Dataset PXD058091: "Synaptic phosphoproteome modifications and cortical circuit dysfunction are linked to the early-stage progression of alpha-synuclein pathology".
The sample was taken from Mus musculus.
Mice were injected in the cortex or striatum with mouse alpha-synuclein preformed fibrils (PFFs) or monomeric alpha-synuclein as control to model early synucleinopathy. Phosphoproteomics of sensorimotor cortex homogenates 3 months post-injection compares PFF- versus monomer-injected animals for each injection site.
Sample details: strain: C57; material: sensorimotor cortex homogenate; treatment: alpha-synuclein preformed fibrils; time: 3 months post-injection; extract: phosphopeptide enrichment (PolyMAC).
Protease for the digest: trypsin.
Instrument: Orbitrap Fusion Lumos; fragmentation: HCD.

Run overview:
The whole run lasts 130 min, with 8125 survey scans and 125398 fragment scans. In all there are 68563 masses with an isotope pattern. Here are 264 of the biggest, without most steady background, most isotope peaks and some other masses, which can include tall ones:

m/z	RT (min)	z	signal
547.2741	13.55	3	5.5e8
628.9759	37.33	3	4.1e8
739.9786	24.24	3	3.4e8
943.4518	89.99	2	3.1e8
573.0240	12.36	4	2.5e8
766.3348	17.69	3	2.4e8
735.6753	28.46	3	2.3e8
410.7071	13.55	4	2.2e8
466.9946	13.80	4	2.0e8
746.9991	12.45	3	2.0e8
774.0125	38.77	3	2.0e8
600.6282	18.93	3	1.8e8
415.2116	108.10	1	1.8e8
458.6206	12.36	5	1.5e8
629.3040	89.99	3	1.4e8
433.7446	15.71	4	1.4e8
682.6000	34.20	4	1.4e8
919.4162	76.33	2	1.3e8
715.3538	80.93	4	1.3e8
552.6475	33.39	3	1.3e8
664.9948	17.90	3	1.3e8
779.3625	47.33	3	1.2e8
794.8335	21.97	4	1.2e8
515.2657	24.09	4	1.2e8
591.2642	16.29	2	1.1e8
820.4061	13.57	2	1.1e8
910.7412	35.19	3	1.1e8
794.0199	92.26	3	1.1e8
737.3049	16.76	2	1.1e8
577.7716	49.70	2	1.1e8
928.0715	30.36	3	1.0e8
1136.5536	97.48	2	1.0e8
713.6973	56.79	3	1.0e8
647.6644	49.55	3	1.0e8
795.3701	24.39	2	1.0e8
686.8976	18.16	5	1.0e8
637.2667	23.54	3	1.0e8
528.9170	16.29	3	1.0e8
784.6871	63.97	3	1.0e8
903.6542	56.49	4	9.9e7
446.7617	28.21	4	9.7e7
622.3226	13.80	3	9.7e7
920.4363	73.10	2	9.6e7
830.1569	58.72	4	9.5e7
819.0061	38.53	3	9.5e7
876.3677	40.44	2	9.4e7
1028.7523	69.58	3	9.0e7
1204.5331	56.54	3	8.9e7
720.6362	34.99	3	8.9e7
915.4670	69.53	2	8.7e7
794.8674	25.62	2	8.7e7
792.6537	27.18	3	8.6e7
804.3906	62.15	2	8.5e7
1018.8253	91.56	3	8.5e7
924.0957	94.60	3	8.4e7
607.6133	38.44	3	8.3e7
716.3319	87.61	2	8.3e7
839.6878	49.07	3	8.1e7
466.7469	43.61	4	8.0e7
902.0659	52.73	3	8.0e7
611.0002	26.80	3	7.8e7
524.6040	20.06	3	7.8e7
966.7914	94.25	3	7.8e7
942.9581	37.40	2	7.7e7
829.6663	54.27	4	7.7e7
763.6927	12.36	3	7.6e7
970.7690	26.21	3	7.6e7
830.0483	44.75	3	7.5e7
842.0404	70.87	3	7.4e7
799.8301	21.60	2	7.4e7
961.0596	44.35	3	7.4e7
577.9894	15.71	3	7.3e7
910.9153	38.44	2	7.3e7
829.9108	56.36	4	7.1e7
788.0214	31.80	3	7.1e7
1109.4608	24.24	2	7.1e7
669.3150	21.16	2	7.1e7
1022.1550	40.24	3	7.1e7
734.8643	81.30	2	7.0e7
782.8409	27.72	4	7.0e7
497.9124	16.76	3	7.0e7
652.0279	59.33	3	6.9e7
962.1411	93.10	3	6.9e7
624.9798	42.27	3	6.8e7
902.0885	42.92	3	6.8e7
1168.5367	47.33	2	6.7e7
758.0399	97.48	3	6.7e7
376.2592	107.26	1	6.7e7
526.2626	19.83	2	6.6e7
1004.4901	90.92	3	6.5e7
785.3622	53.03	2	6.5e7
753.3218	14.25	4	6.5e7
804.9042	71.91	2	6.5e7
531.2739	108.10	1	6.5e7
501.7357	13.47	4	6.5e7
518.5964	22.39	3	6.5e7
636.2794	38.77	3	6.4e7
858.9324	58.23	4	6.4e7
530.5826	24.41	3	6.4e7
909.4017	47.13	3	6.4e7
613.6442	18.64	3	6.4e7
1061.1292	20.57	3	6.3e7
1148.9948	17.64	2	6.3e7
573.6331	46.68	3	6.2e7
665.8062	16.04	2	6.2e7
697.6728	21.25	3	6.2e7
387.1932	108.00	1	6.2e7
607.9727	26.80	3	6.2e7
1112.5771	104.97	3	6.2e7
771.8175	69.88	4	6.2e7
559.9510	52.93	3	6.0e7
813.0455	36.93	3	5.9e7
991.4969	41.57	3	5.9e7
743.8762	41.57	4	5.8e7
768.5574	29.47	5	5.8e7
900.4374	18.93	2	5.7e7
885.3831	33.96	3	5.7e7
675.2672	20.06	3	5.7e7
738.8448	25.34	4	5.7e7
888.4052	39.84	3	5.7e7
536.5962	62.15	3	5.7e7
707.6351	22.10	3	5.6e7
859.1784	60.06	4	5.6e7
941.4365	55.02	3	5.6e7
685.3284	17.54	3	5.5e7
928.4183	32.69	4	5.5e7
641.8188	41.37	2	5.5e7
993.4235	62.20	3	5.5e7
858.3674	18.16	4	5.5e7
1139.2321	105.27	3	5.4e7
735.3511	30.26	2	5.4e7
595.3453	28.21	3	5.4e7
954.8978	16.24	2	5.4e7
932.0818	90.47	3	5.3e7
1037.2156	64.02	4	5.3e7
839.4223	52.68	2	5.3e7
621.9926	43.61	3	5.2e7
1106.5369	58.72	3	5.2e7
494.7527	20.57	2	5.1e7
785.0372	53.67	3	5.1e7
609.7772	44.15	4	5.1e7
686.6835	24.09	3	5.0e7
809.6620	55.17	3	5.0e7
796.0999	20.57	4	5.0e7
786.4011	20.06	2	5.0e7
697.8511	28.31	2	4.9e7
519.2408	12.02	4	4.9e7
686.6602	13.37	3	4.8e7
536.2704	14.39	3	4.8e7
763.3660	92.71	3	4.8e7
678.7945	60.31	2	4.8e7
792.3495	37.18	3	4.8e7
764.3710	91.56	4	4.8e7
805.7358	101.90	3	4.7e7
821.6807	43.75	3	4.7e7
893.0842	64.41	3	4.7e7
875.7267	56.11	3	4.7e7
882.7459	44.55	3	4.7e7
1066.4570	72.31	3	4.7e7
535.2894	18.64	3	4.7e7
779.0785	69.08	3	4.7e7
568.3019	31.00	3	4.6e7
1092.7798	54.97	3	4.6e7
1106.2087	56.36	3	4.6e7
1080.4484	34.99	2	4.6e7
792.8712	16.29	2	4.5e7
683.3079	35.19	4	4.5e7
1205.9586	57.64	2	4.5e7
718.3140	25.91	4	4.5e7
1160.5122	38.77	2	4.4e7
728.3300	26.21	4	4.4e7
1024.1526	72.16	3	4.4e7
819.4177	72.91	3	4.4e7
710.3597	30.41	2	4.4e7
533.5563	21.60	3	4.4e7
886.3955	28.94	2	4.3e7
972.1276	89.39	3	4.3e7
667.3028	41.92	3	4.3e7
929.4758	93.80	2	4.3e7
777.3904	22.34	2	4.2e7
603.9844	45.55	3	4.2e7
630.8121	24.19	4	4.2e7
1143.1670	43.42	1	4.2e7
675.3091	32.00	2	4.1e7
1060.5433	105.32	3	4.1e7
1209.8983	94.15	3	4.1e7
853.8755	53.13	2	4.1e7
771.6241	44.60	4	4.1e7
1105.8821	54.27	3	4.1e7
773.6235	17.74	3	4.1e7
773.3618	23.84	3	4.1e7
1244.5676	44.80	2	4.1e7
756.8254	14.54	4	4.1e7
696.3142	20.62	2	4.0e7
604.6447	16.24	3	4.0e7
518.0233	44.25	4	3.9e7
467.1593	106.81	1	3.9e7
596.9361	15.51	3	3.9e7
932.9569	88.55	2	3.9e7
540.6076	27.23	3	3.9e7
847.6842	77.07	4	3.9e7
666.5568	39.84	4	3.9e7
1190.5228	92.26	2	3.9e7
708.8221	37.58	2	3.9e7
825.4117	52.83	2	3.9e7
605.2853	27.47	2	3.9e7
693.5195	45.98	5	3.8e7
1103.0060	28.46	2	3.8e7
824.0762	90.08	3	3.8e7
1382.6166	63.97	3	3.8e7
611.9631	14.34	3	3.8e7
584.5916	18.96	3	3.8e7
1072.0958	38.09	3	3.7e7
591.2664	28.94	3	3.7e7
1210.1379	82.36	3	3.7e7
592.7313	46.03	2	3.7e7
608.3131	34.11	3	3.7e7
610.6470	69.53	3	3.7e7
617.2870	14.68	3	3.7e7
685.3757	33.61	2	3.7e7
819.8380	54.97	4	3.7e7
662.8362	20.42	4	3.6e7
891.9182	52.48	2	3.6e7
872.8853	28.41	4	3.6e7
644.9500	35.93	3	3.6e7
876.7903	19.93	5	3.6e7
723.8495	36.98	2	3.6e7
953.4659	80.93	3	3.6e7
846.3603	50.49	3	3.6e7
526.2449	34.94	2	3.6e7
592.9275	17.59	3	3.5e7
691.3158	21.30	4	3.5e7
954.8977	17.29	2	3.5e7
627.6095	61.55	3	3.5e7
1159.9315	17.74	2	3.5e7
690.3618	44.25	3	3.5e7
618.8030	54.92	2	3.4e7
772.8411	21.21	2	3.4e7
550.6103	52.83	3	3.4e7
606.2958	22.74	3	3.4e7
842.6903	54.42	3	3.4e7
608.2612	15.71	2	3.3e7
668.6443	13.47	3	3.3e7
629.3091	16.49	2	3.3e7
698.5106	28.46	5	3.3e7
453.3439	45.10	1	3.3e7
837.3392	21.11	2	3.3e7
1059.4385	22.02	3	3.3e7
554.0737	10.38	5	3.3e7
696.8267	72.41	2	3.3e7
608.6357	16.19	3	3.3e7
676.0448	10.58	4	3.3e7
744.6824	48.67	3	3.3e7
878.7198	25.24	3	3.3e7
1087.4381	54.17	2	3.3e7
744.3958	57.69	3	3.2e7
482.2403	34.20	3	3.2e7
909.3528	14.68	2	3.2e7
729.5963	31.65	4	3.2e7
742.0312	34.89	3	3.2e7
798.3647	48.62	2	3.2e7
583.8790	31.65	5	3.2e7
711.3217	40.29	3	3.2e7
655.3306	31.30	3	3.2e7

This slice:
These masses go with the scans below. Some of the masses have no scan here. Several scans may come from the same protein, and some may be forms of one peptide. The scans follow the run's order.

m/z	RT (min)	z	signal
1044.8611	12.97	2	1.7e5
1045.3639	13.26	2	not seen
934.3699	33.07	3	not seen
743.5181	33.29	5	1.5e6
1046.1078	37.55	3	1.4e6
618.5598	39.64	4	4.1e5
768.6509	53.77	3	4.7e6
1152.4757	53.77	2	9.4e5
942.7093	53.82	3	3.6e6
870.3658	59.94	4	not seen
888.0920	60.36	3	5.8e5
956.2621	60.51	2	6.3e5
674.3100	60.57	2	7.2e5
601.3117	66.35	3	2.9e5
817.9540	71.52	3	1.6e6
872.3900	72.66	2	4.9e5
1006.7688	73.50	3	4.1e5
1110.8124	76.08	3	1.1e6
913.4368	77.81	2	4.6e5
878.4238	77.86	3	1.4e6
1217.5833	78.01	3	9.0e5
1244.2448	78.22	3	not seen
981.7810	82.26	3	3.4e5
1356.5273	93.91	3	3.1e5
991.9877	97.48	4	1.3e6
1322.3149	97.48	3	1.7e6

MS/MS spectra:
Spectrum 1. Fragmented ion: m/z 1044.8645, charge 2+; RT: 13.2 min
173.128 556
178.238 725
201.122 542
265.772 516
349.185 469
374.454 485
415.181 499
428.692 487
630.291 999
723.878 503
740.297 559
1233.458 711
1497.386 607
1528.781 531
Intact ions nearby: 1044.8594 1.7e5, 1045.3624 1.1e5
Peptide call: SLDDS[Phospho]EEEDDEDSGHSSR
Reliability: 50%
Close rivals: S[Phospho]LDDSEEEDDEDSGHSSR [10%]; anything else [40%]
Peaks accounted for, taking the likeliest candidate:
a2	173.13
b2	201.12
y3	349.19
y6	630.29
y11	1233.46

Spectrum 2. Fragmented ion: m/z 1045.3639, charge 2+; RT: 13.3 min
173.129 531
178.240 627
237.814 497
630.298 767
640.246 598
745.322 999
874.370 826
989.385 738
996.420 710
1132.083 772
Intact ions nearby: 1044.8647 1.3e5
Peptide call: S[Phospho]LDDSEEEDDEDSGHSSR with an M+1 precursor
Reliability: 35%
Close rivals: SLDDS[Phospho]EEEDDEDSGHSSR with an M+1 precursor [20%]; anything else [45%]
Peaks accounted for, taking the likeliest candidate:
y6	630.30
y7	745.32
y8	874.37
y9	989.39

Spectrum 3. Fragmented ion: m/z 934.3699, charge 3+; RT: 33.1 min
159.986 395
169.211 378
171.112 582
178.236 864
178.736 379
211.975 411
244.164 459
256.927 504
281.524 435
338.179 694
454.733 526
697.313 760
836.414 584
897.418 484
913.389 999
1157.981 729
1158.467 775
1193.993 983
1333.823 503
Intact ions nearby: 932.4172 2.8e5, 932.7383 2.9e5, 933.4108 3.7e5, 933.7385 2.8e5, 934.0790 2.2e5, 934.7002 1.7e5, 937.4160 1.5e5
Peptide call: GLM[Oxidation]AGGRPEGQYS[Phospho]EDEDTDTEEYR
Reliability: 50%
Close rivals: GLM[Oxidation]AGGRPEGQY[Phospho]SEDEDTDTEEYR [5%]; anything else [45%]
Peaks accounted for, taking the likeliest candidate:
b2	171.11
y2	338.18
y5	697.31
y7	913.39
y20-H3PO4++	1157.98

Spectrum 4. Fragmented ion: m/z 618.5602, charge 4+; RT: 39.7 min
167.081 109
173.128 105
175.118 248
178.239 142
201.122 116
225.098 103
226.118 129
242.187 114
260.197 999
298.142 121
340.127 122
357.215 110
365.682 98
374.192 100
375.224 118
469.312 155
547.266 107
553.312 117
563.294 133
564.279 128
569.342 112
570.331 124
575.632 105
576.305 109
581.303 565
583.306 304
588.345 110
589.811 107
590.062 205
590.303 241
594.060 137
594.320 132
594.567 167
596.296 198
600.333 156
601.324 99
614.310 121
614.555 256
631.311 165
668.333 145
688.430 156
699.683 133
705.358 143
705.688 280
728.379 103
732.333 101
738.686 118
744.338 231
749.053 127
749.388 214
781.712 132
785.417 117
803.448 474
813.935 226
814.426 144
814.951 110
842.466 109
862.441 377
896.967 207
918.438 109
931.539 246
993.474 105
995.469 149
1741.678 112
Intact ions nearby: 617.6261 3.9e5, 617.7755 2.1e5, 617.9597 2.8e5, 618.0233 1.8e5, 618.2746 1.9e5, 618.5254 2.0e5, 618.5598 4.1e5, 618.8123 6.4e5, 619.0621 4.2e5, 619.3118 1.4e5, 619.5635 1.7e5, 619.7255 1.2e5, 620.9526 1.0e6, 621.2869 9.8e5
Peptide call: KIDSHPS[Phospho]PSHSSTVKDSLIDLK
Reliability: 85%
Close rivals: anything else [15%]
Peaks accounted for:
b2	242.19
y2	260.20
int DSH	340.13
b3	357.22
b7-H3PO4++	374.19
y3	375.22
a5	553.31
b5-H2O	563.29
b5-NH3	564.28
b5	581.30
parent-H3PO4++++	594.06
parent-NH3++++	614.31
y6	688.43
b19+++	699.68
y19+++	705.69
y21+++	781.71
y7	803.45
y15++	813.94
y17-H3PO4++	896.97
y8	931.54

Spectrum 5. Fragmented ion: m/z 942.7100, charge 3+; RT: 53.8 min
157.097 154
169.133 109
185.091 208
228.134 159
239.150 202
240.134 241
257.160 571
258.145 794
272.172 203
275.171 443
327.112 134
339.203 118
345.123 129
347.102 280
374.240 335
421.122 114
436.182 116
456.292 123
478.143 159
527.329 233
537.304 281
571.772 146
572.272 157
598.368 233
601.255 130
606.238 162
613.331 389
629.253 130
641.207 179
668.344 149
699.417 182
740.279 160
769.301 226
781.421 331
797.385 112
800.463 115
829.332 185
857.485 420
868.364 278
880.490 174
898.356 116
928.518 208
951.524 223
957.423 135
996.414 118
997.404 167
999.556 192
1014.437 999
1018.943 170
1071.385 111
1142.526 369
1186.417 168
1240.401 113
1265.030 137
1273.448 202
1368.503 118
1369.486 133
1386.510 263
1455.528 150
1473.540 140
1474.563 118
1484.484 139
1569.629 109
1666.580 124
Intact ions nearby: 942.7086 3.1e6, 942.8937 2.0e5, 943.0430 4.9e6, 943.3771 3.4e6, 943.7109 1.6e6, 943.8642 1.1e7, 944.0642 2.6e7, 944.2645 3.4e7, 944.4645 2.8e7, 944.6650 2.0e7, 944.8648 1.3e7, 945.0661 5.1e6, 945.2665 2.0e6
Peptide call: [Acetyl]-ASPSC[Carbamidomethyl]FHS[Phospho]EDEDSLKGC[Carbamidomethyl]EMYVQK
Reliability: 85%
Close rivals: [Acetyl]-AS[Phospho]PSC[Carbamidomethyl]FHSEDEDSLKGC[Carbamidomethyl]EMYVQK [10%]
Peaks accounted for, taking the likeliest candidate:
y2-H2O	257.16
y2-NH3	258.15
y2	275.17
int PSC[Carbamidomethyl]-H2O	327.11
int PSC[Carbamidomethyl]	345.12
int GC[Carbamidomethyl]E	347.10
y3	374.24
int C[Carbamidomethyl]EM	421.12
int GC[Carbamidomethyl]EM	478.14
y4	537.30
y9++	571.77
y9++ 13C	572.27
int PSC[Carbamidomethyl]FH	629.25
y5	668.34
y6	797.39
b7	829.33
b8-H3PO4	898.36
y7	957.42
y8-NH3	997.40
y8	1014.44
y17-H3PO4++	1018.94
b18-NH3++	1071.39
y9	1142.53
b10	1240.40
b13-H3PO4	1473.54
b12	1484.48
b14-H2O	1666.58

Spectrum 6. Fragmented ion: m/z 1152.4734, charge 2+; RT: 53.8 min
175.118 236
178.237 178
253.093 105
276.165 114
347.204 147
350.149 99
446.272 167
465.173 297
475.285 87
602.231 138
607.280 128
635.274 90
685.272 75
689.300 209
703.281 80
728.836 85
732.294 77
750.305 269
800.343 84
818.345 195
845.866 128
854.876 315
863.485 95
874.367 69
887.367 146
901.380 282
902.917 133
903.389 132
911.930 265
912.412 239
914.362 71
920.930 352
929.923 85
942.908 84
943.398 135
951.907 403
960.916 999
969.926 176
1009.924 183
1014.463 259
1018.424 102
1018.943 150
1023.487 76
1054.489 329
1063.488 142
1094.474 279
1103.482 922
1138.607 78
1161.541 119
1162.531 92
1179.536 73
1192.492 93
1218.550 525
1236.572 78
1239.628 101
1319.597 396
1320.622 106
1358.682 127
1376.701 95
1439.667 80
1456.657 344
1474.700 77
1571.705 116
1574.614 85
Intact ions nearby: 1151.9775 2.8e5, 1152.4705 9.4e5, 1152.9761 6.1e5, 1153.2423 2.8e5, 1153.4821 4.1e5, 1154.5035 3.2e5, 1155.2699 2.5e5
Peptide call: VADPDHDHTGFLT[Phospho]EY[Phospho]VATR
Reliability: 99%
Close rivals: none in contention
Peaks accounted for:
y1	175.12
int DH	253.09
y2	276.17
y3	347.20
y4	446.27
int DPDH	465.17
int PDHDH	602.23
a6	607.28
b6	635.27
y5	689.30
int PDHDHT	703.28
y12-H3PO4++	728.84
b7-H2O	732.29
b7	750.31
y6-H2O	800.34
y6	818.35
y14-H3PO4++	854.88
b8	887.37
y7-H3PO4	901.38
y16-H3PO4++	960.92
y8-H3PO4	1014.46
y17-H3PO4++	1018.42
parent-H3PO4++	1103.48
y9-H3PO4	1161.54
b11	1192.49
y10-H3PO4	1218.55
y11-H3PO4	1319.60
y12-H3PO4	1456.66
y13-H3PO4	1571.71

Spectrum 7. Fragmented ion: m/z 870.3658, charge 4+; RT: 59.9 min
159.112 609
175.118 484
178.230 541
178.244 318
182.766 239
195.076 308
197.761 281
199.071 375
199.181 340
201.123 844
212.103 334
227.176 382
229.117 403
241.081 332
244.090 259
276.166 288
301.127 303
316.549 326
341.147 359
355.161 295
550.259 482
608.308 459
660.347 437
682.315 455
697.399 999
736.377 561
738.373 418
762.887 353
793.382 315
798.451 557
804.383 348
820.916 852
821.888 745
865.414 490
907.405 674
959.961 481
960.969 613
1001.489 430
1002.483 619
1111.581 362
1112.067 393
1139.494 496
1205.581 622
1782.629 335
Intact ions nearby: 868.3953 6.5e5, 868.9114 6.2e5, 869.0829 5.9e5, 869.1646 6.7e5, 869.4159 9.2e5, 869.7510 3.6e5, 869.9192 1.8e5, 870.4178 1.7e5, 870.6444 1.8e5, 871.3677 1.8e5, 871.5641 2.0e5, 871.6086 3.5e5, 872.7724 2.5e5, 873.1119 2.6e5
Peptide call: unassigned

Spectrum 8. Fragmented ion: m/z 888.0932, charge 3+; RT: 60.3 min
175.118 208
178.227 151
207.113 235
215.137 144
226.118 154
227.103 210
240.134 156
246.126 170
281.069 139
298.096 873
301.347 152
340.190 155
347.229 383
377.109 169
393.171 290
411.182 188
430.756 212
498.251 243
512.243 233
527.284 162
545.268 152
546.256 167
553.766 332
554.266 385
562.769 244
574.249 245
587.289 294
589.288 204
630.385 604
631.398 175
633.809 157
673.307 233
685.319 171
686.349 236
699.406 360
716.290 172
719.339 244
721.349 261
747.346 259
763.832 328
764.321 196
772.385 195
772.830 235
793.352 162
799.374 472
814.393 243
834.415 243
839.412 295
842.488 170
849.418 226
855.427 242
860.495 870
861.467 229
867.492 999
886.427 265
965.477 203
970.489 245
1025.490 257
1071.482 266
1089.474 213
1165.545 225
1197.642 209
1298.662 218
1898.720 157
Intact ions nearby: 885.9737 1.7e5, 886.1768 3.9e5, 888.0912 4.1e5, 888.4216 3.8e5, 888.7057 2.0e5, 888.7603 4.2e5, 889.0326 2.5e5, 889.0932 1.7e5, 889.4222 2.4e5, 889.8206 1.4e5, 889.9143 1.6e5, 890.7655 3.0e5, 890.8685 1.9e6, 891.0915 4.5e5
Peptide call: HC[Carbamidomethyl]LYVVGGHTAATGC[Carbamidomethyl]LPAS[Phospho]PSVSLK
Reliability: 99%
Close rivals: none in contention
Peaks accounted for:
y4-NH3++	215.14
b2	298.10
y3	347.23
b3-H2O	393.17
b3	411.18
b9++	512.24
b10-H2O++	553.77
b10-H2O++ 13C	554.27
b10++	562.77
b4	574.25
b11-H2O++	589.29
y6	630.39
b12++	633.81
b5	673.31
y7-H3PO4	699.41
b6	772.39
parent-H3PO4+++	855.43
y9-H3PO4	867.49
b8	886.43
y9	965.48
y12-H3PO4	1197.64
y13-H3PO4	1298.66

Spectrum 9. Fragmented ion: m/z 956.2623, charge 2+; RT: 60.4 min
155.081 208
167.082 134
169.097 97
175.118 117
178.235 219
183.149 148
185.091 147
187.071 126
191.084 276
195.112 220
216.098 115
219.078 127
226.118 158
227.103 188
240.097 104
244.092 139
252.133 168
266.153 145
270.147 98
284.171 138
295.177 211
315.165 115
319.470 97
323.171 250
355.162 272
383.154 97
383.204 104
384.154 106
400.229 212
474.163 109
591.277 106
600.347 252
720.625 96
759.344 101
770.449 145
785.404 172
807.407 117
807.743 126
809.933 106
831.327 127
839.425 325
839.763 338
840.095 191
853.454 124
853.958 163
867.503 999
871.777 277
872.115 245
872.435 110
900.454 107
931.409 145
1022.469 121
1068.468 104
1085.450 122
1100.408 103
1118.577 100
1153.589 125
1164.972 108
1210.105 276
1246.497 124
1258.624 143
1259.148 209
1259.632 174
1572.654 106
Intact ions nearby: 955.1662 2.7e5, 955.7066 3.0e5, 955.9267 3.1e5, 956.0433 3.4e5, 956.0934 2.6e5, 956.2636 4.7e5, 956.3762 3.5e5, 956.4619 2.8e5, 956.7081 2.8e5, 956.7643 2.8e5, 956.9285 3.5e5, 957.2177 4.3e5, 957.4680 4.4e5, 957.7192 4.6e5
Peptide call: no peptide assigned

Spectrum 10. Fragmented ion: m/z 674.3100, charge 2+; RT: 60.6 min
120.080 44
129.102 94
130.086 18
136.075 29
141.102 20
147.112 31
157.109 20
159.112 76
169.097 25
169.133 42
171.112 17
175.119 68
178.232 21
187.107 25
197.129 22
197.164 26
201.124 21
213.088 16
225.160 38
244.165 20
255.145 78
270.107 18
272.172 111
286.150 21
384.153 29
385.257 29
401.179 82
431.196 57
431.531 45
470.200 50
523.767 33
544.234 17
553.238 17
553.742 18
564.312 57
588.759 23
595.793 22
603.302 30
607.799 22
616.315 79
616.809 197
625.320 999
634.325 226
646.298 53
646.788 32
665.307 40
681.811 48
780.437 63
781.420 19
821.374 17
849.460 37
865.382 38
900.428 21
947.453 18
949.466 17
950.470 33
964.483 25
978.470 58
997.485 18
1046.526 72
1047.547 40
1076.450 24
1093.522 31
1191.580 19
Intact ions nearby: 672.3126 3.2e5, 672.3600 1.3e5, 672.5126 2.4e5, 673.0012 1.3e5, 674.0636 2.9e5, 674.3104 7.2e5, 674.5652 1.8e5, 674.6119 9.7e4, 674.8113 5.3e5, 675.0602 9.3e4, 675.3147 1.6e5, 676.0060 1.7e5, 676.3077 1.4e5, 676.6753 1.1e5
Peptide call: REDS[Phospho]FTFIPR
Reliability: 98%
Close rivals: none in contention
Peaks accounted for:
immonium F	120.08
y1-H2O	157.11
y1	175.12
y2-NH3	255.15
y2	272.17
b2	286.15
b3-NH3	384.15
y3	385.26
b3	401.18
b4-H3PO4	470.20
parent-H3PO4++	625.32
parent-H2O++	665.31
y6	780.44
y7-H3PO4	849.46
b7-H3PO4	865.38
y7	947.45
y8-H3PO4	964.48
b8-H3PO4	978.47
b8	1076.45
y9-H3PO4	1093.52

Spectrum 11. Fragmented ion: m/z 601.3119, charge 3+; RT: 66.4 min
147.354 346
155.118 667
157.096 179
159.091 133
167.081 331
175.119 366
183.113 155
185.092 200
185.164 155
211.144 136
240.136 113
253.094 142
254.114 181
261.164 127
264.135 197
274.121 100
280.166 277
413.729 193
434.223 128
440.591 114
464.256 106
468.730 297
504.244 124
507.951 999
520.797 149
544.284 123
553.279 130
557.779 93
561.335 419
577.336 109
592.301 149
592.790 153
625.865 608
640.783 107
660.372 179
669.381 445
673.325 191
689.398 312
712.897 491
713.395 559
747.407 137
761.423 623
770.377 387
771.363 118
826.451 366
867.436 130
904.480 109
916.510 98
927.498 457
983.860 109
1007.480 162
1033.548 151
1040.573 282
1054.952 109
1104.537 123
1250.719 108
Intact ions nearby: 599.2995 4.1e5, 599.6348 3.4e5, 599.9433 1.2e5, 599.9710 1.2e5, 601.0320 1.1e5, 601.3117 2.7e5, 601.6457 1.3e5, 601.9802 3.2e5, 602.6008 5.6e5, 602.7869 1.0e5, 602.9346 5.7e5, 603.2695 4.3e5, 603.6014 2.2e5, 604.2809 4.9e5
Peptide call: S[Phospho]LPSSPLLTHQSISVR
Reliability: 99%
Close rivals: none in contention
Peaks accounted for:
int PS-CO	157.10
int PS-H2O	167.08
y1	175.12
b2-H3PO4	183.11
int PS	185.09
int LP	211.14
a2	253.09
b3-H3PO4	280.17
y7++	413.73
y8++	464.26
y14+++	507.95
y9++	520.80
y5	561.34
y10++	577.34
y11++	625.87
y12-H2O++	660.37
y12++	669.38
y6	689.40
y13++	712.90
y13++ 13C	713.40
y14++	761.42
y7	826.45
y8	927.50
y9	1040.57
y11	1250.72

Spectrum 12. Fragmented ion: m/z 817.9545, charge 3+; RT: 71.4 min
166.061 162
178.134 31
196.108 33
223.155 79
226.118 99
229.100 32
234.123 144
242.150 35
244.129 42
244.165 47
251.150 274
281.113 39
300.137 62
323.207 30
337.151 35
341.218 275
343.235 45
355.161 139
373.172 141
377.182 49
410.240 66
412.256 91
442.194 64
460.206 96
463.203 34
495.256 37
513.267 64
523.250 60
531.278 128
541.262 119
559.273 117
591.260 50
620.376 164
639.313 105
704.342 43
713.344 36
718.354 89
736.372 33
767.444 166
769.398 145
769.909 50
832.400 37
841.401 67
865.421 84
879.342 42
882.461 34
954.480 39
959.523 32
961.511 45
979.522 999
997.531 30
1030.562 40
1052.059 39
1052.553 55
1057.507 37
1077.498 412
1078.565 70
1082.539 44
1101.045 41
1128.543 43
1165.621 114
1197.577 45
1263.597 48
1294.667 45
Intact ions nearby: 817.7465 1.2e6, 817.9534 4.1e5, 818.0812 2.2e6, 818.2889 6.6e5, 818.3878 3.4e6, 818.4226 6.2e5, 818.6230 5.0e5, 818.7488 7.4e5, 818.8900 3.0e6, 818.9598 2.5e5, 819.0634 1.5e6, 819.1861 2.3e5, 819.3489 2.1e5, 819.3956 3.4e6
Peptide call: unknown

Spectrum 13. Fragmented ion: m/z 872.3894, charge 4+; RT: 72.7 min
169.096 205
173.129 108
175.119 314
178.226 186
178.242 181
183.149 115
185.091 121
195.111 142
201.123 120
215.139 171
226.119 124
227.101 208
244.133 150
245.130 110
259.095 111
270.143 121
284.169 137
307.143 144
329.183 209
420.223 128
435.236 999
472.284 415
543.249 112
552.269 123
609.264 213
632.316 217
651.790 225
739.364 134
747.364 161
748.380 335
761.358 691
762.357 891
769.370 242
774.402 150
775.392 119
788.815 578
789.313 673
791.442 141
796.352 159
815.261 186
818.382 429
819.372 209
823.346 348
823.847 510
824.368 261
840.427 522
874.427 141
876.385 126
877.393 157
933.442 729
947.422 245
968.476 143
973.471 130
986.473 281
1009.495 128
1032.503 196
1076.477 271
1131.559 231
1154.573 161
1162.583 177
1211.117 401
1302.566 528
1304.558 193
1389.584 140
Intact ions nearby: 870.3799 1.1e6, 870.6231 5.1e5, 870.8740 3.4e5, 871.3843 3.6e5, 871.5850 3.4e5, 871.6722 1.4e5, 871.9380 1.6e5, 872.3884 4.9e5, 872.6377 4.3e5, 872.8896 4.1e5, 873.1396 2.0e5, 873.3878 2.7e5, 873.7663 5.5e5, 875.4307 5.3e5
Peptide call: RKIS[Phospho]SESFSSLSSDYLETSPEEEGEC[Carbamidomethyl]PLSR
Reliability: 15%
Close rivals: RKISSES[Phospho]FSSLSSDYLETSPEEEGEC[Carbamidomethyl]PLSR [15%]; RKISS[Phospho]ESFSSLSSDYLETSPEEEGEC[Carbamidomethyl]PLSR [15%]; RKISSESFS[Phospho]SLSSDYLETSPEEEGEC[Carbamidomethyl]PLSR [15%]; anything else [40%]
Peaks accounted for, taking the likeliest candidate:
y1	175.12
y4	472.28
y5	632.32
y11++	651.79
b14-H3PO4++	747.36
y6	761.36
b14++	796.35
y7	818.38
y8	947.42
y9	1076.48
y11	1302.57
y12	1389.58

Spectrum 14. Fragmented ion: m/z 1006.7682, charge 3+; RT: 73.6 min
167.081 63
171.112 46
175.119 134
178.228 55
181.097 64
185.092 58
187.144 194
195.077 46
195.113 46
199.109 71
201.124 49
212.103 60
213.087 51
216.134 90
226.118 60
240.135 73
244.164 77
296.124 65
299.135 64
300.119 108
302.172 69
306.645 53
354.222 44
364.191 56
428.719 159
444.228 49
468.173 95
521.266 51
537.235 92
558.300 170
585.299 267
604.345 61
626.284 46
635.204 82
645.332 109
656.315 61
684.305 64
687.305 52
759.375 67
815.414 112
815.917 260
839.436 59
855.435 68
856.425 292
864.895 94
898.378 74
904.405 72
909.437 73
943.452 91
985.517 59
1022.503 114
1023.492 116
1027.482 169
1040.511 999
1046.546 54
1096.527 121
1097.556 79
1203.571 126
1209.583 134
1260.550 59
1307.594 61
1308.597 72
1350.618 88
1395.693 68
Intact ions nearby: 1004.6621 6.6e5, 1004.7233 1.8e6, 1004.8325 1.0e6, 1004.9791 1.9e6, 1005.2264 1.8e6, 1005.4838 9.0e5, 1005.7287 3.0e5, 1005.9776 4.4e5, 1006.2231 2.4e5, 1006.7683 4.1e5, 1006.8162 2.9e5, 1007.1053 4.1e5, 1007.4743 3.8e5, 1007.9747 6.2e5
Peptide call: TISIDENMEPS[Phospho]PTGDFYPSPNSPAAGSR with an M+1 precursor
Reliability: 80%
Close rivals: TISIDENMEPSPT[Phospho]GDFYPSPNSPAAGSR with an M+1 precursor [10%]
Peaks accounted for, taking the likeliest candidate:
int PS-H2O	167.08
int PT-CO	171.11
y1	175.12
int PT-H2O	181.10
int PS	185.09
a2	187.14
int PT	199.11
int IS	201.12
int PN	212.10
int PAA	240.14
int SPN	299.14
b3	302.17
y9++	428.72
y6	558.30
int PS[Phospho]PTGD	635.20
y7	645.33
y8	759.38
y9	856.43
b8	904.41
y10	943.45
y11-H2O	1022.50
y11-NH3	1023.49
y11	1040.51
y12	1203.57

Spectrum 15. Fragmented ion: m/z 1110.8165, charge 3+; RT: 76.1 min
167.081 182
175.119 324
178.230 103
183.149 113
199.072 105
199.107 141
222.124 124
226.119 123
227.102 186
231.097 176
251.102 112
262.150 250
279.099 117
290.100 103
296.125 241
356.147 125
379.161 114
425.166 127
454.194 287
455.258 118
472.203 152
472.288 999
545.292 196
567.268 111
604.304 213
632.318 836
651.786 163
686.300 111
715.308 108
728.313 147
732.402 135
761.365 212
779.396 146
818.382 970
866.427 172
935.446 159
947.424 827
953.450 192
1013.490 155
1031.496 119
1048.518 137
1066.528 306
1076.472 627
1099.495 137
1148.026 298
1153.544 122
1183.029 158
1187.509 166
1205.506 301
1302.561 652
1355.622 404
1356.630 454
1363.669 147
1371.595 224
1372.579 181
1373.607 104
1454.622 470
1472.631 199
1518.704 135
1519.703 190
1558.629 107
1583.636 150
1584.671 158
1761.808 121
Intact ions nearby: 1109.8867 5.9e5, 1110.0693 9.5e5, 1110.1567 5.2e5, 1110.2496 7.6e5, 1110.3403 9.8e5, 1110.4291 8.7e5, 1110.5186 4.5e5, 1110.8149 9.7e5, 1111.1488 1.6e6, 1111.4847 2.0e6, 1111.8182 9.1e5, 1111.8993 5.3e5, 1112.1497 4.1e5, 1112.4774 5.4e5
Peptide call: KISSESFSSLSSDYLETS[Phospho]PEEEGEC[Carbamidomethyl]PLSR
Reliability: 98%
Close rivals: none in contention
Peaks accounted for:
y1	175.12
int PE-CO	199.11
int PE	227.10
int ET	231.10
int DY-CO	251.10
y2	262.15
int DY	279.10
int SSD	290.10
int PEE	356.15
y4-NH3	455.26
y4	472.29
b5	545.29
b6	632.32
y11++	651.79
y12-H3PO4++	686.30
y6	761.37
b7	779.40
y7	818.38
b8	866.43
b9-H2O	935.45
y8	947.42
b9	953.45
b10-H2O	1048.52
b10	1066.53
y9	1076.47
y10-H2O	1187.51
y10	1205.51
y11	1302.56
b13	1355.62
b13 13C	1356.63
y12-H3PO4	1371.60
y13-H3PO4	1472.63
b14	1518.70
b14 13C	1519.70

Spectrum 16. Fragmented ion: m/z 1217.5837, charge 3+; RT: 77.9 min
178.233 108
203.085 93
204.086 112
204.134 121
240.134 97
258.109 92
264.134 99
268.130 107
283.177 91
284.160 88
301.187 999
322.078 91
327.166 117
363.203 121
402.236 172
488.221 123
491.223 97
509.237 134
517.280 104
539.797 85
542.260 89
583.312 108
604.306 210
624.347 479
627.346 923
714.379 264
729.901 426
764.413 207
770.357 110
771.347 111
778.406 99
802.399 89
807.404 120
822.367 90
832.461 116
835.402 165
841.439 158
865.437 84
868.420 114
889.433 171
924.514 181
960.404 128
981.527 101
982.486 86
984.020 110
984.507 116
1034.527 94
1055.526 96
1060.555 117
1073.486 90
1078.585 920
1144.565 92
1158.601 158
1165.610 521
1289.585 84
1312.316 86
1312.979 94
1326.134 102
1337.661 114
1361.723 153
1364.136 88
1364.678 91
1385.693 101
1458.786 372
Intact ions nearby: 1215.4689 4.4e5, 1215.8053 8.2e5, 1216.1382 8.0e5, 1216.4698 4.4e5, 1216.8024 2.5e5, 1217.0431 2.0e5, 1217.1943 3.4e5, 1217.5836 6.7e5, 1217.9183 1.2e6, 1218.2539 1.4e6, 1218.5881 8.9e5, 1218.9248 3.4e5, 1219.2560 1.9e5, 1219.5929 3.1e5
Peptide call: AMVADNSVGDIESPVTPSTPGS[Phospho]PPVSPGPLSPGATPGK
Reliability: 75%
Close rivals: AMVADNSVGDIESPVTPST[Phospho]PGSPPVSPGPLSPGATPGK [10%]
Peaks accounted for, taking the likeliest candidate:
b2	203.09
y2	204.13
y3-H2O	283.18
y3-NH3	284.16
y3	301.19
int PGS[Phospho]	322.08
int PGAT	327.17
y4	402.24
b5	488.22
y12++	539.80
y13++	583.31
y14-NH3++	624.35
y7	627.35
y8	714.38
y16++	729.90
y17-H3PO4++	764.41
b8-H2O	770.36
b8-NH3	771.35
y19-H3PO4++	841.44
y10	924.51
b10	960.40
y11	981.53
y22-H3PO4++	984.02
y23-H3PO4++	1034.53
b11	1073.49
y12	1078.59
y13	1165.61
b13	1289.59
y28-NH3++	1337.66
y15	1361.72
y16	1458.79

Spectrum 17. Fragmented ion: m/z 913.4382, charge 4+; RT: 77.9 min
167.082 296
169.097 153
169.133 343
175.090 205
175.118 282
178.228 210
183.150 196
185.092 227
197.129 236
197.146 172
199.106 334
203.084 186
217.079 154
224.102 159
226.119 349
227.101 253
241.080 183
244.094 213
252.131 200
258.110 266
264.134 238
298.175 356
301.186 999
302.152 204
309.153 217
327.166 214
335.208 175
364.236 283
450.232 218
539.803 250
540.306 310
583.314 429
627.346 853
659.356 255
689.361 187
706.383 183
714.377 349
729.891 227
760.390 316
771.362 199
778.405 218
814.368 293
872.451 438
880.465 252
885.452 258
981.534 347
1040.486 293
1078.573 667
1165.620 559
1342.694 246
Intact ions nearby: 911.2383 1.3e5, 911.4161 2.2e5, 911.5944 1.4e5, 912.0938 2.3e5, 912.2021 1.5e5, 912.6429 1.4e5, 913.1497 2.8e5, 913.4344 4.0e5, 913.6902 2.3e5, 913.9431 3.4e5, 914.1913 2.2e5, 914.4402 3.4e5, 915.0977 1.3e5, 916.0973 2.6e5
Peptide call: AMVADNSVGDIES[Phospho]PVTPSTPGSPPVSPGPLSPGATPGK
Reliability: 25%
Close rivals: AMVADNS[Phospho]VGDIESPVTPSTPGSPPVSPGPLSPGATPGK [10%]; AMVADNSVGDIESPVT[Phospho]PSTPGSPPVSPGPLSPGATPGK [5%]; AMVADNSVGDIESPVTPSTPGS[Phospho]PPVSPGPLSPGATPGK [5%]; anything else [55%]
Peaks accounted for, taking the likeliest candidate:
a2	175.09
b2	203.08
int PGA	226.12
int PGP	252.13
int PVT	298.18
y3	301.19
b3	302.15
int PGAT	327.17
y12++	539.80
y12++ 13C	540.31
y13++	583.31
y7	627.35
y8	714.38
y11	981.53
y13	1165.62

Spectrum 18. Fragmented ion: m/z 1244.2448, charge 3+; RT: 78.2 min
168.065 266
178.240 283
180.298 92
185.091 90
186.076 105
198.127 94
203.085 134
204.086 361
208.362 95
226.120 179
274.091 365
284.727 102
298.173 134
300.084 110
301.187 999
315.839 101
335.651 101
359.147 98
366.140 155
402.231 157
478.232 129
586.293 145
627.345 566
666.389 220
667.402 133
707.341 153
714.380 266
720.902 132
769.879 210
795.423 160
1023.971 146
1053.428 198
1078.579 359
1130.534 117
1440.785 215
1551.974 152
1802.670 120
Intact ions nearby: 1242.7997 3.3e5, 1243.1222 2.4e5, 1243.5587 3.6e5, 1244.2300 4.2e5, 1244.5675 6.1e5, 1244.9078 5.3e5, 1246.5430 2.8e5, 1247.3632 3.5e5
Peptide call: AMVADNSVGDIES[Phospho]PVTPSTPGSPPVS[Phospho]PGPLSPGATPGK
Reliability: 20%
Close rivals: AMVADNS[Phospho]VGDIESPVTPSTPGSPPVS[Phospho]PGPLSPGATPGK [15%]; AMVADNSVGDIESPVT[Phospho]PSTPGSPPVS[Phospho]PGPLSPGATPGK [10%]; AMVADNSVGDIESPVTPST[Phospho]PGSPPVS[Phospho]PGPLSPGATPGK [5%]; anything else [50%]
Peaks accounted for, taking the likeliest candidate:
int PS	185.09
b2	203.09
int PGA	226.12
int PVT	298.17
y3	301.19
y4	402.23
y7	627.35
y8	714.38
y16-H3PO4++	720.90
y16++	769.88
y12	1078.58
y16-H3PO4	1440.79

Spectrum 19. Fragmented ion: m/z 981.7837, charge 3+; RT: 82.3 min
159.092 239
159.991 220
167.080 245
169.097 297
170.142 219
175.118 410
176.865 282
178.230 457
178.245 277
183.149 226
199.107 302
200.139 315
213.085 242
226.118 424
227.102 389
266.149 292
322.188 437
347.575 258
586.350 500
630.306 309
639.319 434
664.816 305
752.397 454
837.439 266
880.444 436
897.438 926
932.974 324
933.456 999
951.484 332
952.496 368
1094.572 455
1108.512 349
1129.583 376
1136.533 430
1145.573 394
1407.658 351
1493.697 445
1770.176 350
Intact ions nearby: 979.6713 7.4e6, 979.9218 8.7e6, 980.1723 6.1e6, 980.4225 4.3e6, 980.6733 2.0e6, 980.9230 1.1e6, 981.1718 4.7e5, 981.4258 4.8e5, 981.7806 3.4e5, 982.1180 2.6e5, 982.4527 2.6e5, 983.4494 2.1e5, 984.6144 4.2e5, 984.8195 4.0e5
Peptide call: TGLEQEEQPLNLSDS[Phospho]PSSAQLTSEFR
Reliability: 55%
Close rivals: TGLEQEEQPLNLSDSPS[Phospho]SAQLTSEFR [15%]; TGLEQEEQPLNLSDSPSS[Phospho]AQLTSEFR [10%]; anything else [20%]
Peaks accounted for, taking the likeliest candidate:
y1	175.12
y3++	226.12
y2	322.19
y5	639.32
y6	752.40
y7	880.44
y8	951.48
y8 13C	952.50
b10-NH3	1108.51
y14-H3PO4	1493.70

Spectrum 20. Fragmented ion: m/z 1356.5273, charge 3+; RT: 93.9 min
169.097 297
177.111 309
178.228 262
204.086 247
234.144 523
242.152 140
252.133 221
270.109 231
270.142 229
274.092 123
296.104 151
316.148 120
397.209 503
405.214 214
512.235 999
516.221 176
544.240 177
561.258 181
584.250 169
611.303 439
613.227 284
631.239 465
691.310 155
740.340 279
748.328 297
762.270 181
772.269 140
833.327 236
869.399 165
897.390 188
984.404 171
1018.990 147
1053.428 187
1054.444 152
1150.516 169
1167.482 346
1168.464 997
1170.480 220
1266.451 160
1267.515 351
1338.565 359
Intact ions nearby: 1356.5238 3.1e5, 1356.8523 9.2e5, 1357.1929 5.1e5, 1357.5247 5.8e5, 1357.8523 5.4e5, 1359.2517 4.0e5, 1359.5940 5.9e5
Peptide call: QLGDFFGMSNSYAEC[Carbamidomethyl]YPATMDDMAVDS[Phospho]DEEVDYSK
Reliability: 90%
Close rivals: none in contention
Peaks accounted for:
int PA	169.10
y2	234.14
b2	242.15
y3	397.21
y4	512.24
b5-NH3	544.24
b5	561.26
y5	611.30
int PATMDD	631.24
b6-NH3	691.31
y6	740.34
b7-NH3	748.33
y7	869.40
y8	984.40
y9-H3PO4	1053.43
b11-NH3	1167.48
y10-H3PO4	1168.46
y10	1266.45
y11-H3PO4	1267.52
y12-H3PO4	1338.57

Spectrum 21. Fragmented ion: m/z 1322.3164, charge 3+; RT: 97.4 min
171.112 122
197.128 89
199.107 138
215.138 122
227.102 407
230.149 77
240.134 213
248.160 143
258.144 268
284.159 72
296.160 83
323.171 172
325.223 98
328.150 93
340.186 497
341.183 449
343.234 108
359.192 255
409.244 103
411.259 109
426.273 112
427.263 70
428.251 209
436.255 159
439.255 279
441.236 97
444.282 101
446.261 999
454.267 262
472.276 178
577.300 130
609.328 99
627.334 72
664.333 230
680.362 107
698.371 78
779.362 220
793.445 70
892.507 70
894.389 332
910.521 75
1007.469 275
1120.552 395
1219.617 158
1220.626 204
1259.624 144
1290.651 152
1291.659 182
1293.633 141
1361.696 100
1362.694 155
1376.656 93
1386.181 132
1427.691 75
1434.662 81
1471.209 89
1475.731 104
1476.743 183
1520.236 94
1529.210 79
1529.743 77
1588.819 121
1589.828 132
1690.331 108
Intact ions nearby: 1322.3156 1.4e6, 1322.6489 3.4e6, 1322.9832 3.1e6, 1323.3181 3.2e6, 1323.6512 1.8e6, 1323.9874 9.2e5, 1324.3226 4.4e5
Peptide call: LGSLTPEIVSTPSS[Phospho]PEEEDKSILNAAVLIDDSMPTTK
Reliability: 40%
Close rivals: LGSLTPEIVST[Phospho]PSSPEEEDKSILNAAVLIDDSMPTTK [25%]; LGSLTPEIVSTPS[Phospho]SPEEEDKSILNAAVLIDDSMPTTK [15%]; LGSLTPEIVSTPSSPEEEDKS[Phospho]ILNAAVLIDDSMPTTK [10%]
Peaks accounted for, taking the likeliest candidate:
b2	171.11
int LT-H2O	197.13
int TP	199.11
int LT	215.14
int PE	227.10
a3	230.15
b3-H2O	240.13
y2	248.16
b3	258.14
int TPE	328.15
int PEI	340.19
int GSLT	359.19
y4-H2O	428.25
int PEIV	439.26
int LTPE	441.24
a5	444.28
y4	446.26
b5-H2O	454.27
b5	472.28
y5	577.30
int PEIVST	627.33
y6	664.33
b7-H2O	680.36
b7	698.37
y7	779.36
b8-H2O	793.45
b9-H2O	892.51
y8	894.39
b9	910.52
y9	1007.47
y10	1120.55
y11	1219.62
y11 13C	1220.63
y12	1290.65
y12 13C	1291.66
y13	1361.70
y13 13C	1362.69
b28-NH3++	1471.21
y14	1475.73
y14 13C	1476.74
y15	1588.82
y15 13C	1589.83

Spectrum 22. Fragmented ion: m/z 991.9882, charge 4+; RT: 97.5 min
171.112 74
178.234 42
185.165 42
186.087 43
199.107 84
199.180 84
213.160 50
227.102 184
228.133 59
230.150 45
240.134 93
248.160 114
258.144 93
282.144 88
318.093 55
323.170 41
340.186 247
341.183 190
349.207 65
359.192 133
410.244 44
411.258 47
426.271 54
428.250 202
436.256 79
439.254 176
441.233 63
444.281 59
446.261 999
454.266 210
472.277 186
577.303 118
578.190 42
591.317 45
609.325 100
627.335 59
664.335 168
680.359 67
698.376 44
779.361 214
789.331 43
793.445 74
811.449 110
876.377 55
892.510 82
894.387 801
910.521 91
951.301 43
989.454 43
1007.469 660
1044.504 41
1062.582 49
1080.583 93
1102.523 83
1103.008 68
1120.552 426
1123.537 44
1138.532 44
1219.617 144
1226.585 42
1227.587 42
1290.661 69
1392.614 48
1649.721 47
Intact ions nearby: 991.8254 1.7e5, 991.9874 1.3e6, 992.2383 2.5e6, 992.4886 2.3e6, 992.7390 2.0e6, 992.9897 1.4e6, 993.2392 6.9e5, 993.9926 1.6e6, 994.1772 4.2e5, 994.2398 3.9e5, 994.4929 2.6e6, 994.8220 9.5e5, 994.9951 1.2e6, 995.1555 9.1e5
Peptide call: LGSLTPEIVSTPSS[Phospho]PEEEDKSILNAAVLIDDSMPTTK
Reliability: 45%
Close rivals: LGSLTPEIVST[Phospho]PSSPEEEDKSILNAAVLIDDSMPTTK [20%]; LGSLTPEIVSTPS[Phospho]SPEEEDKSILNAAVLIDDSMPTTK [10%]; LGSLTPEIVSTPSSPEEEDKS[Phospho]ILNAAVLIDDSMPTTK [10%]; anything else [15%]
Peaks accounted for, taking the likeliest candidate:
b2	171.11
int IV-CO	185.17
int NA	186.09
int TP	199.11
int IV	213.16
int PE	227.10
int LN	228.13
a3	230.15
b3-H2O	240.13
y2	248.16
b3	258.14
int DDS	318.09
int PEI	340.19
y3	349.21
int GSLT	359.19
y4-H2O	428.25
int PEIV	439.25
int LTPE	441.23
a5	444.28
y4	446.26
b5-H2O	454.27
b5	472.28
y5	577.30
int PEIVST	627.34
y6	664.34
b7-H2O	680.36
b7	698.38
y7	779.36
b8-H2O	793.45
b8	811.45
y8-H2O	876.38
b9-H2O	892.51
y8	894.39
b9	910.52
y9-H2O	989.45
y9	1007.47
b11-H2O	1080.58
y10	1120.55
y11	1219.62
y12	1290.66

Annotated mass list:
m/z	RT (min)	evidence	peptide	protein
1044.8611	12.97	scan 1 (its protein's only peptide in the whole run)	SLDDS[Phospho]EEEDDEDSGHSSR (only a guess)	Pkd2, if the peptide is right (rests on one peptide)
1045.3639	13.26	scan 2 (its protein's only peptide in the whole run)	S[Phospho]LDDSEEEDDEDSGHSSR with an M+1 precursor (only a guess)	Pkd2, if the peptide is right (rests on one peptide)
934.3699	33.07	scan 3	GLM[Oxidation]AGGRPEGQYS[Phospho]EDEDTDTEEYR (uncertain)	Ric8a, if the peptide is right
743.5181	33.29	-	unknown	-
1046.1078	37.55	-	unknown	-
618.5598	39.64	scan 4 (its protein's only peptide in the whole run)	KIDSHPS[Phospho]PSHSSTVKDSLIDLK	Thoc2 (rests on one peptide)
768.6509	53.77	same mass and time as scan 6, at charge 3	VADPDHDHTGFLT[Phospho]EY[Phospho]VATR	Mapk1
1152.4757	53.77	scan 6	VADPDHDHTGFLT[Phospho]EY[Phospho]VATR	Mapk1
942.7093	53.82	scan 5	[Acetyl]-ASPSC[Carbamidomethyl]FHS[Phospho]EDEDSLKGC[Carbamidomethyl]EMYVQK (site uncertain)	Prkar1b
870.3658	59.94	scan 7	unknown	-
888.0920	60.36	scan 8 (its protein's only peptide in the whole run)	HC[Carbamidomethyl]LYVVGGHTAATGC[Carbamidomethyl]LPAS[Phospho]PSVSLK	Enc1 (rests on one peptide)
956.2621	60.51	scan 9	unknown	-
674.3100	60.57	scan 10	REDS[Phospho]FTFIPR	Gucy1a2
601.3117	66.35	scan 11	S[Phospho]LPSSPLLTHQSISVR	Tanc2
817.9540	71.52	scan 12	unknown	-
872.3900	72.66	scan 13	RKIS[Phospho]SESFSSLSSDYLETSPEEEGEC[Carbamidomethyl]PLSR (only a guess)	Gucy1a2, if the peptide is right
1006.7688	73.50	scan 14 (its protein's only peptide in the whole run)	TISIDENMEPS[Phospho]PTGDFYPSPNSPAAGSR with an M+1 precursor (site uncertain)	Nfib (rests on one peptide)
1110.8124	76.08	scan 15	KISSESFSSLSSDYLETS[Phospho]PEEEGEC[Carbamidomethyl]PLSR	Gucy1a2
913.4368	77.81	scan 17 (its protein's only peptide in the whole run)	AMVADNSVGDIES[Phospho]PVTPSTPGSPPVSPGPLSPGATPGK (only a guess)	Rell1, if the peptide is right (rests on one peptide)
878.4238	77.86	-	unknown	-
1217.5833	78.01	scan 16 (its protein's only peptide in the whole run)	AMVADNSVGDIESPVTPSTPGS[Phospho]PPVSPGPLSPGATPGK (site uncertain)	Rell1 (rests on one peptide)
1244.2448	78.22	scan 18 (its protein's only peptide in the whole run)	AMVADNSVGDIES[Phospho]PVTPSTPGSPPVS[Phospho]PGPLSPGATPGK (only a guess)	Rell1, if the peptide is right (rests on one peptide)
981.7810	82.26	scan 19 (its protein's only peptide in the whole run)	TGLEQEEQPLNLSDS[Phospho]PSSAQLTSEFR (site uncertain)	Nol4 (rests on one peptide)
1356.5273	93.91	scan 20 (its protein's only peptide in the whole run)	QLGDFFGMSNSYAEC[Carbamidomethyl]YPATMDDMAVDS[Phospho]DEEVDYSK	Ik (rests on one peptide)
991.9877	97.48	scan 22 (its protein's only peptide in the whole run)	LGSLTPEIVSTPSS[Phospho]PEEEDKSILNAAVLIDDSMPTTK (site uncertain)	Ubxn2b (rests on one peptide)
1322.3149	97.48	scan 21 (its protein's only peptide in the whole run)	LGSLTPEIVSTPSS[Phospho]PEEEDKSILNAAVLIDDSMPTTK (site uncertain)	Ubxn2b (rests on one peptide)

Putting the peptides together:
- Scans 10 and 15: 2 peptides of Guanylate cyclase soluble subunit alpha-2 (Gucy1a2, F8VQK3). These scans cover residues 5-33 and 666-675 of its 730 residues. Scan 13 may belong here too.